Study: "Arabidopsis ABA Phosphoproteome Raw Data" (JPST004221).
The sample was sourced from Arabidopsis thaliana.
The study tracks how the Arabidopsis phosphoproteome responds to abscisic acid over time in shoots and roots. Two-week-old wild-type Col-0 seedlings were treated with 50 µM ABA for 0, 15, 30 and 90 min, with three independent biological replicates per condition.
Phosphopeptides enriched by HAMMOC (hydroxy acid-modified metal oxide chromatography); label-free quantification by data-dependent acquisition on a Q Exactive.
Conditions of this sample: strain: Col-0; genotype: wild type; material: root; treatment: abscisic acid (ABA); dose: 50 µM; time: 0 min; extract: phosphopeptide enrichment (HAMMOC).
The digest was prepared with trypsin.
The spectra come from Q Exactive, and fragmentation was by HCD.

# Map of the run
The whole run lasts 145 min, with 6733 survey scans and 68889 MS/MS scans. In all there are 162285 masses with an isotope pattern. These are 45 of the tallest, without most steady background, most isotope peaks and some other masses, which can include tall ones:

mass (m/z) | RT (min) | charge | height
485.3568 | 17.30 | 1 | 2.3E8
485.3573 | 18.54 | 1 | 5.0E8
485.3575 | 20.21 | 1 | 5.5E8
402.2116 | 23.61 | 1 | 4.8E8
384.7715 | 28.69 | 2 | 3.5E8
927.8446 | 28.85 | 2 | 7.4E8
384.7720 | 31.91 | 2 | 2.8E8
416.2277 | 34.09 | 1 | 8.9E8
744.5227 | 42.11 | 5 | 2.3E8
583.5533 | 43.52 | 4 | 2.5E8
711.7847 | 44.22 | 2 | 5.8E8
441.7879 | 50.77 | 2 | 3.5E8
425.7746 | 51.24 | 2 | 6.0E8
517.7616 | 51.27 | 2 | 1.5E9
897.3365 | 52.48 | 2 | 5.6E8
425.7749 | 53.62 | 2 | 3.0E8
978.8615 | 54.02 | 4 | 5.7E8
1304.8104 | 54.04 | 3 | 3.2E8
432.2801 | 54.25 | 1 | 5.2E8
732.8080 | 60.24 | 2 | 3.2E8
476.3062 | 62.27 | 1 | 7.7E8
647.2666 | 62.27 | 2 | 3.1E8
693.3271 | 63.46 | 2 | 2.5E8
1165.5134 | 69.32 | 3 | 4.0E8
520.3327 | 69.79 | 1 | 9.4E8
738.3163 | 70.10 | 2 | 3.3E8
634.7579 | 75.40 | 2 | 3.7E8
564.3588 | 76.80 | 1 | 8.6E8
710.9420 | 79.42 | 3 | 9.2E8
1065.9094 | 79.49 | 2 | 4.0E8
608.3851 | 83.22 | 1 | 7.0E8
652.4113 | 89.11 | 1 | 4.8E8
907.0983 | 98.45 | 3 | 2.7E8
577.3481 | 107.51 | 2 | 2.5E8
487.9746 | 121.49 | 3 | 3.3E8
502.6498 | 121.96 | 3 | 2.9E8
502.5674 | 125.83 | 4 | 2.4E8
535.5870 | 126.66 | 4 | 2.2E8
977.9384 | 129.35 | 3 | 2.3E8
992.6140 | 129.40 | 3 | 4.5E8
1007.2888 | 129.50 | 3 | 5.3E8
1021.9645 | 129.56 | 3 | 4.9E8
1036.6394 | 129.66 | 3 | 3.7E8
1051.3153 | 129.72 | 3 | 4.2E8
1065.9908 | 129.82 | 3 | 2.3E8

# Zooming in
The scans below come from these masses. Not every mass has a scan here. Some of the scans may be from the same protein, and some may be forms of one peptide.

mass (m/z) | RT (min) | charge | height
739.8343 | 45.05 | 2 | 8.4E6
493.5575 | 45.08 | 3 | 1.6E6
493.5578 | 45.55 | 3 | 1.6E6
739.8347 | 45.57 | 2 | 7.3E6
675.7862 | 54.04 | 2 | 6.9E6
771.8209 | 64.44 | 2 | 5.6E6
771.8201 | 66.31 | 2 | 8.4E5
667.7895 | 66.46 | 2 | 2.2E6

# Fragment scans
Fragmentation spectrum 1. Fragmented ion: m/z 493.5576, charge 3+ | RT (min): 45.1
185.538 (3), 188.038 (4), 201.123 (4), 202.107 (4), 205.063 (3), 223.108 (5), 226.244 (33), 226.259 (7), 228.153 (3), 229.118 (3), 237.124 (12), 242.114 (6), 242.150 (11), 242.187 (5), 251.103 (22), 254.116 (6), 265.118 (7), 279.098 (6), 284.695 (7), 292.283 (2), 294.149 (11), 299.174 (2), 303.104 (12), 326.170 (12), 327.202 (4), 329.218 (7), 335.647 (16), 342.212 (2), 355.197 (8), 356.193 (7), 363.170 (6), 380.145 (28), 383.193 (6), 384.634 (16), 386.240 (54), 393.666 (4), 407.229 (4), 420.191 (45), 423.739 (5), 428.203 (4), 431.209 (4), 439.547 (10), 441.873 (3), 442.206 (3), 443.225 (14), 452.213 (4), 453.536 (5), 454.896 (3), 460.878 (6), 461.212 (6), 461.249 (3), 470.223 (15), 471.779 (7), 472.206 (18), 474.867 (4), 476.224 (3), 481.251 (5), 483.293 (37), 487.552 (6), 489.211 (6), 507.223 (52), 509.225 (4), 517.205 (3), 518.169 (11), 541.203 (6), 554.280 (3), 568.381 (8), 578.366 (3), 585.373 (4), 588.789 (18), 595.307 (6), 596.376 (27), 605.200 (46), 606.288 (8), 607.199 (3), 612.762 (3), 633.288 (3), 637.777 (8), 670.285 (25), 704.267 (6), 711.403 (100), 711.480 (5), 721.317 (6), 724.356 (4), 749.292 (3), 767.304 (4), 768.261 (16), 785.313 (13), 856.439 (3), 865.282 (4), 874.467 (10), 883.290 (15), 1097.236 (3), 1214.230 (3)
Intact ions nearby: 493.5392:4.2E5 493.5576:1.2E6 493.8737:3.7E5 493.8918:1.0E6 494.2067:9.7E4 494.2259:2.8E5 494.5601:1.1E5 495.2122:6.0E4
Fragment annotation: 201.12 int IS | 223.11 int YS-CO | 229.12 int LD | 242.11 int SGP | 242.15 b5(2+) | 242.19 b2 | 251.10 int YS | 254.12 y5-H3PO4(2+) | 279.10 int DY | 294.15 y2 | 303.10 y5(2+) | 326.17 int PLD | 329.22 b3 | 335.65 y6-H3PO4(2+) | 355.20 int ISGP | 363.17 y3-H3PO4 | 383.19 int GPLD | 384.63 y6(2+) | 386.24 b4 | 420.19 y4-H3PO4 | 481.25 b9(2+) | 483.29 b5 | 487.55 parent-H2O(3+) | 507.22 y5-H3PO4 | 518.17 y4 | 541.20 y5-CH4SO | 568.38 a6 | 578.37 b6-H2O | 596.38 b6 | 605.20 y5 | 633.29 int PLDYSG | 670.29 y6-H3PO4 | 704.27 y6-CH4SO | 711.40 b7 | 768.26 y6 | 785.31 y7-H3PO4 | 865.28 y7-H2O | 874.47 b8 | 883.29 y7
Top candidate: KISGPLDYSGS(ph)M(ox)K, 0.99

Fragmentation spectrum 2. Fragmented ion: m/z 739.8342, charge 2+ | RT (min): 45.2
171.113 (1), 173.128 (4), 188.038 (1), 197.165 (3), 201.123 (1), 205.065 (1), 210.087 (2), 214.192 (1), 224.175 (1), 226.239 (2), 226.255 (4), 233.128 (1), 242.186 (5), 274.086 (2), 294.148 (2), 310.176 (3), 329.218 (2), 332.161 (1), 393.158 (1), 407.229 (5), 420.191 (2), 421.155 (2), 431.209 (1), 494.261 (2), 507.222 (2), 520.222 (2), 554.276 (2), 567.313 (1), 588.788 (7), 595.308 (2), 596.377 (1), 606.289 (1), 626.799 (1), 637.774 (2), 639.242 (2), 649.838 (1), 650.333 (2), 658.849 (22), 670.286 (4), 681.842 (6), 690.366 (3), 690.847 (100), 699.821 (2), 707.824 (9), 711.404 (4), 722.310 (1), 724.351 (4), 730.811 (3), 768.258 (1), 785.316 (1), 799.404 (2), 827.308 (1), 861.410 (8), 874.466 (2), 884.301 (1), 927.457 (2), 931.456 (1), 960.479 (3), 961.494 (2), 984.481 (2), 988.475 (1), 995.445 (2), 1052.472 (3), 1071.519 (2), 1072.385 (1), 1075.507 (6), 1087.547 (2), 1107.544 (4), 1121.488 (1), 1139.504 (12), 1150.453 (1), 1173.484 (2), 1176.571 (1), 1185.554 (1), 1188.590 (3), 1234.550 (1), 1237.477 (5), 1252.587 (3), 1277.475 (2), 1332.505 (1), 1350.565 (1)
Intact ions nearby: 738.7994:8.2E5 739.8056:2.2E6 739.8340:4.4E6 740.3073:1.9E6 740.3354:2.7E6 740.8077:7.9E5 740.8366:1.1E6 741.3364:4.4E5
Same neutral mass as scan 1, in a different charge state and at about the same time. The peaks in common include scan 1's b2, b3, b6, b7, b8, y2 and y6.
Fragment annotation: 173.13 int IS-CO | 201.12 int IS | 214.19 a2 | 224.18 b2-H2O | 242.19 b2 | 294.15 y2 | 329.22 b3 | 393.16 y7-H3PO4(2+) | 420.19 y4-H3PO4 | 507.22 y5-H3PO4 | 596.38 b6 | 626.80 y12-H3PO4(2+) | 670.29 y6-H3PO4 | 690.85 parent-H3PO4(2+) | 711.40 b7 | 768.26 y6 | 785.32 y7-H3PO4 | 874.47 b8 | 961.49 b9 | 995.45 y9-H3PO4 | 1052.47 y10-H3PO4 | 1087.55 b11-H3PO4 | 1139.50 y11-H3PO4 | 1150.45 y10 | 1173.48 y11-CH4SO | 1237.48 y11 | 1252.59 y12-H3PO4 | 1350.57 y12
Top candidate: KISGPLDYSGS(ph)M(ox)K, 0.95

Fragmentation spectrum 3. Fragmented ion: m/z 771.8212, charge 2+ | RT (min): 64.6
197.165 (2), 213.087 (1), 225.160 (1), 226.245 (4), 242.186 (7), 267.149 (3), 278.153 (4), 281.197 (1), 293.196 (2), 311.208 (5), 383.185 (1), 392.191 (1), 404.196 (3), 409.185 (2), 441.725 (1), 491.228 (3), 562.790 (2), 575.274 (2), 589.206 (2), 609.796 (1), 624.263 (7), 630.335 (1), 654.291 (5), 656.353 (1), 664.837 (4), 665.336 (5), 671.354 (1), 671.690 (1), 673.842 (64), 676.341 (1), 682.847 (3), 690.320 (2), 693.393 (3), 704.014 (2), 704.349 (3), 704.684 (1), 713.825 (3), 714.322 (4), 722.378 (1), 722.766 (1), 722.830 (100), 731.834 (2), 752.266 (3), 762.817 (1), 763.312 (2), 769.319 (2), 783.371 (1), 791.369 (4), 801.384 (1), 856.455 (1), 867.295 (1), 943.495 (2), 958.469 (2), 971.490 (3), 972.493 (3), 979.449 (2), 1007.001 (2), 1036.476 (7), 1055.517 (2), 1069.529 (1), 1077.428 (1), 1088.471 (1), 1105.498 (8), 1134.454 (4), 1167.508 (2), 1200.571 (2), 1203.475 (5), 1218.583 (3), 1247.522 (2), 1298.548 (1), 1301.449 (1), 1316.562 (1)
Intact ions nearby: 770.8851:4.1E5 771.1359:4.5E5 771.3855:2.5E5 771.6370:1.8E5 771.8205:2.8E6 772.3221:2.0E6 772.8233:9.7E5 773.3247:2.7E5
Fragment annotation: 225.16 b2-NH3 | 242.19 b2 | 278.15 y2 | 311.21 b3-H3PO4 | 404.20 y4-H3PO4 | 409.19 b3 | 491.23 y5-H3PO4 | 589.21 y5 | 654.29 y6-H3PO4 | 676.34 b6 | 693.39 b7-H3PO4 | 722.83 parent-H3PO4(2+) | 752.27 y6 | 762.82 parent-H2O(2+) | 763.31 parent-NH3(2+) | 769.32 y7-H3PO4 | 791.37 b7 | 856.46 b8-H3PO4 | 867.30 y7 | 943.50 b9-H3PO4 | 979.45 y9-H3PO4 | 1036.48 y10-H3PO4 | 1077.43 y9 | 1134.45 y10 | 1167.51 b11-H3PO4 | 1203.48 y11-H3PO4 | 1298.55 b12-H3PO4 | 1301.45 y11 | 1316.56 y12-H3PO4
Top candidate: KIS(ph)GPLDYSGS(ph)MK, 0.95

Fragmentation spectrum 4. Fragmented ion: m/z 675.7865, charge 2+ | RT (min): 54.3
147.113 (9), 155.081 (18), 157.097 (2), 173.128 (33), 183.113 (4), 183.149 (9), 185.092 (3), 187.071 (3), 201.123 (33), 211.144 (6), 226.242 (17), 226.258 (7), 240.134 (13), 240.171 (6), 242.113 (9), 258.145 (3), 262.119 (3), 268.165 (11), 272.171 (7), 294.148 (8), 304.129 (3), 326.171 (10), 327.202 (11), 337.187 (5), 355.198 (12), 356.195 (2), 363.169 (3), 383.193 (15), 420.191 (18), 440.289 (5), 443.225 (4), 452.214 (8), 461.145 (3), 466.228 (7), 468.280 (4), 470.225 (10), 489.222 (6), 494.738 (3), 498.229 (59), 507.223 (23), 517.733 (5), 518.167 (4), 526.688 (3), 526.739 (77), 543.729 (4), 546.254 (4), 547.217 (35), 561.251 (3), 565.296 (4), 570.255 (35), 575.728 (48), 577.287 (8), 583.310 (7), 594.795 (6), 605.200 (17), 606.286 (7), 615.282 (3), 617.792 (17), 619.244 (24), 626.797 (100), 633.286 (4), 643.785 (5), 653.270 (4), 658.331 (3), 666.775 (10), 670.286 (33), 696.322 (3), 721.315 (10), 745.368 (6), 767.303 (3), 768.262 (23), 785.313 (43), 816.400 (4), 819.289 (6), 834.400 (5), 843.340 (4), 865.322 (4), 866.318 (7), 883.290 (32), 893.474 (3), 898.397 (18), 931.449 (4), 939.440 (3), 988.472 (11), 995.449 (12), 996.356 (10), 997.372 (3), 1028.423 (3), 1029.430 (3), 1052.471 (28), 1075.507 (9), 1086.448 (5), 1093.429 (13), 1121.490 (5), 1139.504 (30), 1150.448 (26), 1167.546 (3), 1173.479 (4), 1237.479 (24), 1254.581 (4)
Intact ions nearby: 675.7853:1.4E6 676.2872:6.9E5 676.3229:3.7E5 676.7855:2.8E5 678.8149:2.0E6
Compared with scan 1, the neutral mass is about 128.09 Da lighter. Shared peaks include that scan's y2, y4, y5, y6 and y7. Moved by the same mass: that scan's b3 to 201.12 (b2 here), b4 to 258.15 (b3 here), b5 to 355.20 (b4 here), b6 to 468.28 (b5 here), b7 to 583.31 (b6 here).
Fragment annotation: 147.11 y1 | 155.08 int GP | 173.13 a2 | 183.11 b2-H2O | 183.15 int PL-CO | 201.12 b2 | 211.14 int PL | 240.13 b3-H2O | 242.11 int SGP | 258.15 b3 | 268.17 int GPL | 294.15 y2 | 326.17 int PLD | 327.20 a4 | 337.19 b4-H2O | 355.20 b4 | 363.17 y3-H3PO4 | 383.19 int GPLD | 420.19 y4-H3PO4 | 440.29 a5 | 461.15 y3 | 468.28 b5 | 498.23 y9-H3PO4(2+) | 507.22 y5-H3PO4 | 518.17 y4 | 526.74 y10-H3PO4(2+) | 543.73 y10-CH4SO(2+) | 547.22 y9(2+) | 565.30 b6-H2O | 570.26 y11-H3PO4(2+) | 575.73 y10(2+) | 583.31 b6 | 605.20 y5 | 619.24 y11(2+) | 626.80 parent-H3PO4(2+) | 633.29 int PLDYSG | 643.79 parent-CH4SO(2+) | 666.78 parent-H2O(2+) | 670.29 y6-H3PO4 | 768.26 y6 | 785.31 y7-H3PO4 | 819.29 y7-CH4SO | 883.29 y7 | 898.40 y8-H3PO4 | 995.45 y9-H3PO4 | 1029.43 y9-CH4SO | 1052.47 y10-H3PO4 | 1086.45 y10-CH4SO | 1093.43 y9 | 1139.50 y11-H3PO4 | 1150.45 y10 | 1173.48 y11-CH4SO | 1237.48 y11
Top candidate: ISGPLDYSGS(ph)M(ox)K, 0.99

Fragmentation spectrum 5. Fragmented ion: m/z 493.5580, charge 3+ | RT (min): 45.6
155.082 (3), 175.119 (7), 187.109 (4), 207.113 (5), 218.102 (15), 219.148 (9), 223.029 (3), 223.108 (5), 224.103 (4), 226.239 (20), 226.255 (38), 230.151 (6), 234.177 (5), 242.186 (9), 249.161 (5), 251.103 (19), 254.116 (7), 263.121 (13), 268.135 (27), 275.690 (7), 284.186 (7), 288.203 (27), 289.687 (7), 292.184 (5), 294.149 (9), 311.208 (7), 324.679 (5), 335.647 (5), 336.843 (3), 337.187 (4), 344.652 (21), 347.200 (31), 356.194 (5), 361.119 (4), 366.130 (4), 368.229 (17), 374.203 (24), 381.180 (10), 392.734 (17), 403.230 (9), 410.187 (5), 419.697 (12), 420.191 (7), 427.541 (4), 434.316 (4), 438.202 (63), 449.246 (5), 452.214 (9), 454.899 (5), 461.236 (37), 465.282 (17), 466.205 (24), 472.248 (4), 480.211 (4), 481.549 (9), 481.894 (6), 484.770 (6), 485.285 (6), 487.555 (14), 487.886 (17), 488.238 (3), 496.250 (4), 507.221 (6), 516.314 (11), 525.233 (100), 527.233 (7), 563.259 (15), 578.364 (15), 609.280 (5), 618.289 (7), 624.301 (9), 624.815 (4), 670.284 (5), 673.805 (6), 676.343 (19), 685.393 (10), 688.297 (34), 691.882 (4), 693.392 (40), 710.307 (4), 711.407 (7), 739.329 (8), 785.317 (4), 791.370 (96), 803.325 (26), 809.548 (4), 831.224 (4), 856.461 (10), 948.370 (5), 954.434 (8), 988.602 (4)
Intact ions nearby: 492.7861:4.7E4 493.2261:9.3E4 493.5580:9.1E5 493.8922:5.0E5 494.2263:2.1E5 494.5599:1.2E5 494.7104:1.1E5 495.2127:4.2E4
Compared with scan 3, this peptide measures about 63.98 Da lighter. Shared peaks include scan 3's b2, b6 and b7. Moved by the same mass: scan 3's y5 to 525.23, y6 to 688.30, y7 to 803.33.
Fragment annotation: 155.08 int GP | 223.11 int YS-CO | 230.15 y2-CH4SO | 242.19 b2 | 251.10 int YS | 254.12 y5-H2O(2+) | 263.12 y5(2+) | 289.69 b6-H3PO4(2+) | 294.15 y2 | 311.21 b3-H3PO4 | 335.65 y6-H2O(2+) | 344.65 y6(2+) | 347.20 b7-H3PO4(2+) | 366.13 int DYS | 368.23 b4-H3PO4 | 374.20 y4-CH4SO | 381.18 y3 | 420.19 y4-H2O | 438.20 y4 | 461.24 y5-CH4SO | 465.28 b5-H3PO4 | 466.21 b4 | 472.25 b9-H3PO4(2+) | 487.56 parent-H2O(3+) | 487.89 parent-NH3(3+) | 507.22 y5-H2O | 525.23 y5 | 527.23 y10-NH3(2+) | 563.26 b5 | 578.36 b6-H3PO4 | 624.30 y6-CH4SO | 670.28 y6-H2O | 676.34 b6 | 688.30 y6 | 693.39 b7-H3PO4 | 739.33 y7-CH4SO | 785.32 y7-H2O | 791.37 b7 | 803.33 y7 | 856.46 b8-H3PO4 | 954.43 b8
Top candidate: KIS(ph)GPLDYSGSM(ox)K, 0.99

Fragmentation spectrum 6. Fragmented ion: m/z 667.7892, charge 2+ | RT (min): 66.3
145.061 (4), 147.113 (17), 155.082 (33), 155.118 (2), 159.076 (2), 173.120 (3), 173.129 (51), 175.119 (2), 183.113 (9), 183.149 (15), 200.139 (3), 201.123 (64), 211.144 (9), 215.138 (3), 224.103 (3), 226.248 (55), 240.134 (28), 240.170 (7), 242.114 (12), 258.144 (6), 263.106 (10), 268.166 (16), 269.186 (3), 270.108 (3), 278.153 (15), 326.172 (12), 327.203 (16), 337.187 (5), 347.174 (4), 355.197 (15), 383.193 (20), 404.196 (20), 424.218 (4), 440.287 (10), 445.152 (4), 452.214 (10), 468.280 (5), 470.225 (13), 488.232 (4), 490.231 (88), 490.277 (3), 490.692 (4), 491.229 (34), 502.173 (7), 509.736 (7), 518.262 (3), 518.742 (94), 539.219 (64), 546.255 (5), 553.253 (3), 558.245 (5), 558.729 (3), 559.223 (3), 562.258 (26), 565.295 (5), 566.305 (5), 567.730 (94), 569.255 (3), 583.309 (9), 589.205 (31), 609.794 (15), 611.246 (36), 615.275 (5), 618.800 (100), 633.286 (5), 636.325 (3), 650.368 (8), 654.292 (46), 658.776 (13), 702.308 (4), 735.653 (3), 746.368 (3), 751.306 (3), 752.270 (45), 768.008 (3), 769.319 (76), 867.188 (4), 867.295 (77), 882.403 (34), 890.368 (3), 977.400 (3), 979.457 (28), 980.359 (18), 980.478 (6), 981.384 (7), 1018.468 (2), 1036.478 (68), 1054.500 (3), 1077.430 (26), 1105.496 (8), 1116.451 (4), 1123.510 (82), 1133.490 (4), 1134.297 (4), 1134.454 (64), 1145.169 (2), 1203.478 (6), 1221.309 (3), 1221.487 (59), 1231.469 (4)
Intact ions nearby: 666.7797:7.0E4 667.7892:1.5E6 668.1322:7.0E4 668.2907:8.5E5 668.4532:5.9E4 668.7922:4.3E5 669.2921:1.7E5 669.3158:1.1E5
Relative to scan 4, the neutral mass is about 15.99 Da lighter. Shared peaks include that scan's b2, b3, b4, b5, b6 and y1. Shifted by that mass: scan 4's y2 to 278.15, y3 to 445.15, y4 to 502.17, y5 to 589.21, y6 to 752.27.
Fragment annotation: 145.06 int SG | 147.11 y1 | 155.08 int GP | 173.13 a2 | 183.11 b2-H2O | 183.15 int PL-CO | 201.12 b2 | 211.14 int PL | 224.10 int SGP-H2O | 240.13 b3-H2O | 242.11 int SGP | 258.14 b3 | 268.17 int GPL | 278.15 y2 | 326.17 int PLD | 327.20 a4 | 337.19 b4-H2O | 347.17 y3-H3PO4 | 355.20 b4 | 383.19 int GPLD | 404.20 y4-H3PO4 | 440.29 a5 | 445.15 y3 | 468.28 b5 | 490.23 y9-H3PO4(2+) | 490.69 y8(2+) | 491.23 y5-H3PO4 | 502.17 y4 | 518.74 y10-H3PO4(2+) | 539.22 y9(2+) | 558.73 y10-H2O(2+) | 562.26 y11-H3PO4(2+) | 565.30 b6-H2O | 567.73 y10(2+) | 583.31 b6 | 589.21 y5 | 611.25 y11(2+) | 618.80 parent-H3PO4(2+) | 633.29 int PLDYSG | 654.29 y6-H3PO4 | 746.37 b7 | 752.27 y6 | 769.32 y7-H3PO4 | 867.30 y7 | 882.40 y8-H3PO4 | 979.46 y9-H3PO4 | 1036.48 y10-H3PO4 | 1077.43 y9 | 1116.45 y10-H2O | 1123.51 y11-H3PO4 | 1134.45 y10 | 1203.48 y11-H2O | 1221.49 y11
Top candidate: ISGPLDYSGS(ph)MK, 0.99

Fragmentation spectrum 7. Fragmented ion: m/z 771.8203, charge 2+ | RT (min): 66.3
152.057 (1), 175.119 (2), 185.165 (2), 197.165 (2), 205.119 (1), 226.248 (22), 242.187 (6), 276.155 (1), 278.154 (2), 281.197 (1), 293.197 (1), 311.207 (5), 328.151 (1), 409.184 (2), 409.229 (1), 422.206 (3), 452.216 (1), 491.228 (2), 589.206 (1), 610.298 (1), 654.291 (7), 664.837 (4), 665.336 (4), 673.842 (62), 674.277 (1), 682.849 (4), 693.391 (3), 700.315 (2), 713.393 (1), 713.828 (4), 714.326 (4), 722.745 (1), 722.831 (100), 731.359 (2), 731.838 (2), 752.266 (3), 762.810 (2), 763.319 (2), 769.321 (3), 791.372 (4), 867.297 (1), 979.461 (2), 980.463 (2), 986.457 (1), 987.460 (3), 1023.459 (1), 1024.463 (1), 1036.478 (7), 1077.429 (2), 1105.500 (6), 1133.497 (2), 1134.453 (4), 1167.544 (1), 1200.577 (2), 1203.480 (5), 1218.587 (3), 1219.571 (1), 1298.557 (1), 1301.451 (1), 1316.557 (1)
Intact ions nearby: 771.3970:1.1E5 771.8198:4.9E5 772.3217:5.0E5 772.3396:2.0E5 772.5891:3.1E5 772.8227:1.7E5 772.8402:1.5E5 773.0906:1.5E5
The same precursor as scan 3, but 2 min later. A modification may sit on another residue here, which would move the fragments between the two sites. The peaks in common include that scan's b7, y2, y5, y6, y7, y9, y10 and y11.
Fragment annotation: 242.19 b2 | 278.15 y2 | 311.21 b3-H3PO4 | 409.18 b3 | 422.21 y4 | 491.23 y5-H3PO4 | 589.21 y5 | 654.29 y6-H3PO4 | 693.39 b7-H3PO4 | 722.83 parent-H3PO4(2+) | 752.27 y6 | 762.81 parent-H2O(2+) | 763.32 parent-H2O(2+) isotope | 769.32 y7-H3PO4 | 791.37 b7 | 867.30 y7 | 979.46 y9-H3PO4 | 980.46 y9-H3PO4 isotope | 1023.46 b9-H3PO4 | 1024.46 b9-H3PO4 isotope | 1036.48 y10-H3PO4 | 1077.43 y9 | 1134.45 y10 | 1203.48 y11-H3PO4 | 1298.56 b12-H3PO4 | 1301.45 y11 | 1316.56 y12-H3PO4
Top candidate: KIS(ph)GPLDYS(ph)GSMK, 0.95

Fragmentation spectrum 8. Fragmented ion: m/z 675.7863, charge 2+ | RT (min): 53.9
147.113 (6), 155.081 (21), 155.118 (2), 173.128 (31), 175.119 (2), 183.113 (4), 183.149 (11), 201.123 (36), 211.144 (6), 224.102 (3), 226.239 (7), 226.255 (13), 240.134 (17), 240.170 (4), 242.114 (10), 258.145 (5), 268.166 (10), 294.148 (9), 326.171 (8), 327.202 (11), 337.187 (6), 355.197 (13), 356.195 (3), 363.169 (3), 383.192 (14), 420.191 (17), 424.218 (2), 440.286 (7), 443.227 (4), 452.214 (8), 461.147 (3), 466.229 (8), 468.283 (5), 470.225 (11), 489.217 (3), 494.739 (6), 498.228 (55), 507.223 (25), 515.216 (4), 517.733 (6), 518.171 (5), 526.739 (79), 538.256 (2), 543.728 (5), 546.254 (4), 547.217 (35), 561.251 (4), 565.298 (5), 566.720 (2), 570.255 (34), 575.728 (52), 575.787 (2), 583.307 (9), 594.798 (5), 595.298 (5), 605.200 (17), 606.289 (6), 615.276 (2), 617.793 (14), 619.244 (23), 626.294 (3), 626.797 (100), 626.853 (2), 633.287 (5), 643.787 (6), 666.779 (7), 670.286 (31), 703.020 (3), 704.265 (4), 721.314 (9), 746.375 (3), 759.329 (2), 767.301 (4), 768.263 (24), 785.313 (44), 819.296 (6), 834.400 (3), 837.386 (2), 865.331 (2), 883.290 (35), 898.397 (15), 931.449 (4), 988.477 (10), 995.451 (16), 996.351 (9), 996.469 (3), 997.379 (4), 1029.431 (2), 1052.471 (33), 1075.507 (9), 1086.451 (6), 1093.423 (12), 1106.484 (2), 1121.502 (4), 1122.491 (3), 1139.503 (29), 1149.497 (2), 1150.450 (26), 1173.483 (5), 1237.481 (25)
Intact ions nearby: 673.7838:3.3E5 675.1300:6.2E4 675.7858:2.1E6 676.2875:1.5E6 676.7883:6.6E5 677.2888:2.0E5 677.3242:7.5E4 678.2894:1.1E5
Same precursor as scan 4 and at about the same time. The peaks in common include scan 4's y6, y7, y9, y9(2+), y10, y10(2+), y11 and y11(2+).
Fragment annotation: 147.11 y1 | 155.08 int GP | 173.13 a2 | 183.11 b2-H2O | 183.15 int PL-CO | 201.12 b2 | 211.14 int PL | 224.10 int SGP-H2O | 240.13 b3-H2O | 242.11 int SGP | 258.15 b3 | 268.17 int GPL | 294.15 y2 | 326.17 int PLD | 327.20 a4 | 337.19 b4-H2O | 355.20 b4 | 363.17 y3-H3PO4 | 383.19 int GPLD | 420.19 y4-H3PO4 | 440.29 a5 | 461.15 y3 | 468.28 b5 | 498.23 y9-H3PO4(2+) | 507.22 y5-H3PO4 | 515.22 y9-CH4SO(2+) | 518.17 y4 | 526.74 y10-H3PO4(2+) | 543.73 y10-CH4SO(2+) | 547.22 y9(2+) | 565.30 b6-H2O | 566.72 y10-H2O(2+) | 570.26 y11-H3PO4(2+) | 575.73 y10(2+) | 583.31 b6 | 605.20 y5 | 619.24 y11(2+) | 626.80 parent-H3PO4(2+) | 633.29 int PLDYSG | 643.79 parent-CH4SO(2+) | 666.78 parent-H2O(2+) | 670.29 y6-H3PO4 | 704.27 y6-CH4SO | 746.38 b7 | 768.26 y6 | 785.31 y7-H3PO4 | 819.30 y7-CH4SO | 883.29 y7 | 898.40 y8-H3PO4 | 995.45 y9-H3PO4 | 1029.43 y9-CH4SO | 1052.47 y10-H3PO4 | 1086.45 y10-CH4SO | 1093.42 y9 | 1106.48 b11-H3PO4 | 1139.50 y11-H3PO4 | 1150.45 y10 | 1173.48 y11-CH4SO | 1237.48 y11
Top candidate: ISGPLDYSGS(ph)M(ox)K, 0.99

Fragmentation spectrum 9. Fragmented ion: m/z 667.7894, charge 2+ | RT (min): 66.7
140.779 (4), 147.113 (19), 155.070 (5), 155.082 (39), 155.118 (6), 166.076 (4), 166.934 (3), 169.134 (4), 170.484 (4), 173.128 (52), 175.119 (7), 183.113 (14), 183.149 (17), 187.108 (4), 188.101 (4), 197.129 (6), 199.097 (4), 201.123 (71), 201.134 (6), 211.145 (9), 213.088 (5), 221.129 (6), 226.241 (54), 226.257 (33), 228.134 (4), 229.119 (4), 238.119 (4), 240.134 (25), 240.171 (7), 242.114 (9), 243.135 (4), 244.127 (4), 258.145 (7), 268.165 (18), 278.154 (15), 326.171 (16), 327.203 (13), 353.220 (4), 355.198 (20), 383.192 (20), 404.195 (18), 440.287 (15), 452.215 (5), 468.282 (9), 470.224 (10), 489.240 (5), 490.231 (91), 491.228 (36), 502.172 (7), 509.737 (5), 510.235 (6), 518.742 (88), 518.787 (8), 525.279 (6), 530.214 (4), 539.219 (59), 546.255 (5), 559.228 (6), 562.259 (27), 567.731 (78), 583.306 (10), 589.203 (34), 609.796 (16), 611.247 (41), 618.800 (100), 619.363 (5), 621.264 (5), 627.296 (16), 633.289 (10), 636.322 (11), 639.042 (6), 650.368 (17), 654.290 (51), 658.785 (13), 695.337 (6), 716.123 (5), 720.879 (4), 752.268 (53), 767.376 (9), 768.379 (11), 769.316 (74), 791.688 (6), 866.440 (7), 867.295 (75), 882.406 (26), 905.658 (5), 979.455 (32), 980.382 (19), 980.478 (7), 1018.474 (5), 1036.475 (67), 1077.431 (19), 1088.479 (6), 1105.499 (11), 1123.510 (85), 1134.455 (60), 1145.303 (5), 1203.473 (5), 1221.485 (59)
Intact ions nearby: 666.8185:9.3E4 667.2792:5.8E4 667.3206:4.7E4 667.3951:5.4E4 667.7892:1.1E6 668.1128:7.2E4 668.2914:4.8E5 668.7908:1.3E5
The same precursor as scan 6 and at about the same time. Shared peaks include scan 6's y6, y7, y9, y9(2+), y10, y10(2+), y11 and y11(2+).
Fragment annotation: 147.11 y1 | 155.08 int GP | 173.13 a2 | 183.11 b2-H2O | 183.15 int PL-CO | 201.12 b2 | 211.15 int PL | 229.12 int LD | 240.13 b3-H2O | 242.11 int SGP | 258.15 b3 | 268.17 int GPL | 278.15 y2 | 326.17 int PLD | 327.20 a4 | 355.20 b4 | 383.19 int GPLD | 404.20 y4-H3PO4 | 440.29 a5 | 468.28 b5 | 490.23 y9-H3PO4(2+) | 491.23 y5-H3PO4 | 502.17 y4 | 518.74 y10-H3PO4(2+) | 530.21 y9-H2O(2+) | 539.22 y9(2+) | 562.26 y11-H3PO4(2+) | 567.73 y10(2+) | 583.31 b6 | 589.20 y5 | 611.25 y11(2+) | 618.80 parent-H3PO4(2+) | 633.29 int PLDYSG | 654.29 y6-H3PO4 | 658.79 parent-H2O(2+) | 752.27 y6 | 769.32 y7-H3PO4 | 867.30 y7 | 882.41 y8-H3PO4 | 979.46 y9-H3PO4 | 980.38 y8 | 1036.48 y10-H3PO4 | 1077.43 y9 | 1123.51 y11-H3PO4 | 1134.46 y10 | 1203.47 y11-H2O | 1221.49 y11
Top candidate: ISGPLDYSGS(ph)MK, 0.98

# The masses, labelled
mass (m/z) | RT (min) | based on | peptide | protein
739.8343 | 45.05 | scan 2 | KISGPLDYSGS(ph)M(ox)K | hypothetical protein (A0A178WI32)
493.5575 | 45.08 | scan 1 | KISGPLDYSGS(ph)M(ox)K | hypothetical protein (A0A178WI32)
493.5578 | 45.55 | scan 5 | KIS(ph)GPLDYSGSM(ox)K | hypothetical protein (A0A178WI32)
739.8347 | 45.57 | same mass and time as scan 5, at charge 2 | KIS(ph)GPLDYSGSM(ox)K | hypothetical protein (A0A178WI32)
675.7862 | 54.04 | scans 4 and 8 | ISGPLDYSGS(ph)M(ox)K | hypothetical protein (A0A178WI32)
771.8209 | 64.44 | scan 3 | KIS(ph)GPLDYSGS(ph)MK | hypothetical protein (A0A178WI32)
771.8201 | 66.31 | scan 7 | KIS(ph)GPLDYS(ph)GSMK | hypothetical protein (A0A178WI32)
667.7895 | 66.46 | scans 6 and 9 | ISGPLDYSGS(ph)MK | hypothetical protein (A0A178WI32)

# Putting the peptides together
- Scans 1, 2, 3, 4, 5, 6, 7, 8 and 9: 2 peptides of hypothetical protein (AXX17_At1g73560, A0A178WI32). These scans cover residues 161-173 of its 468 residues.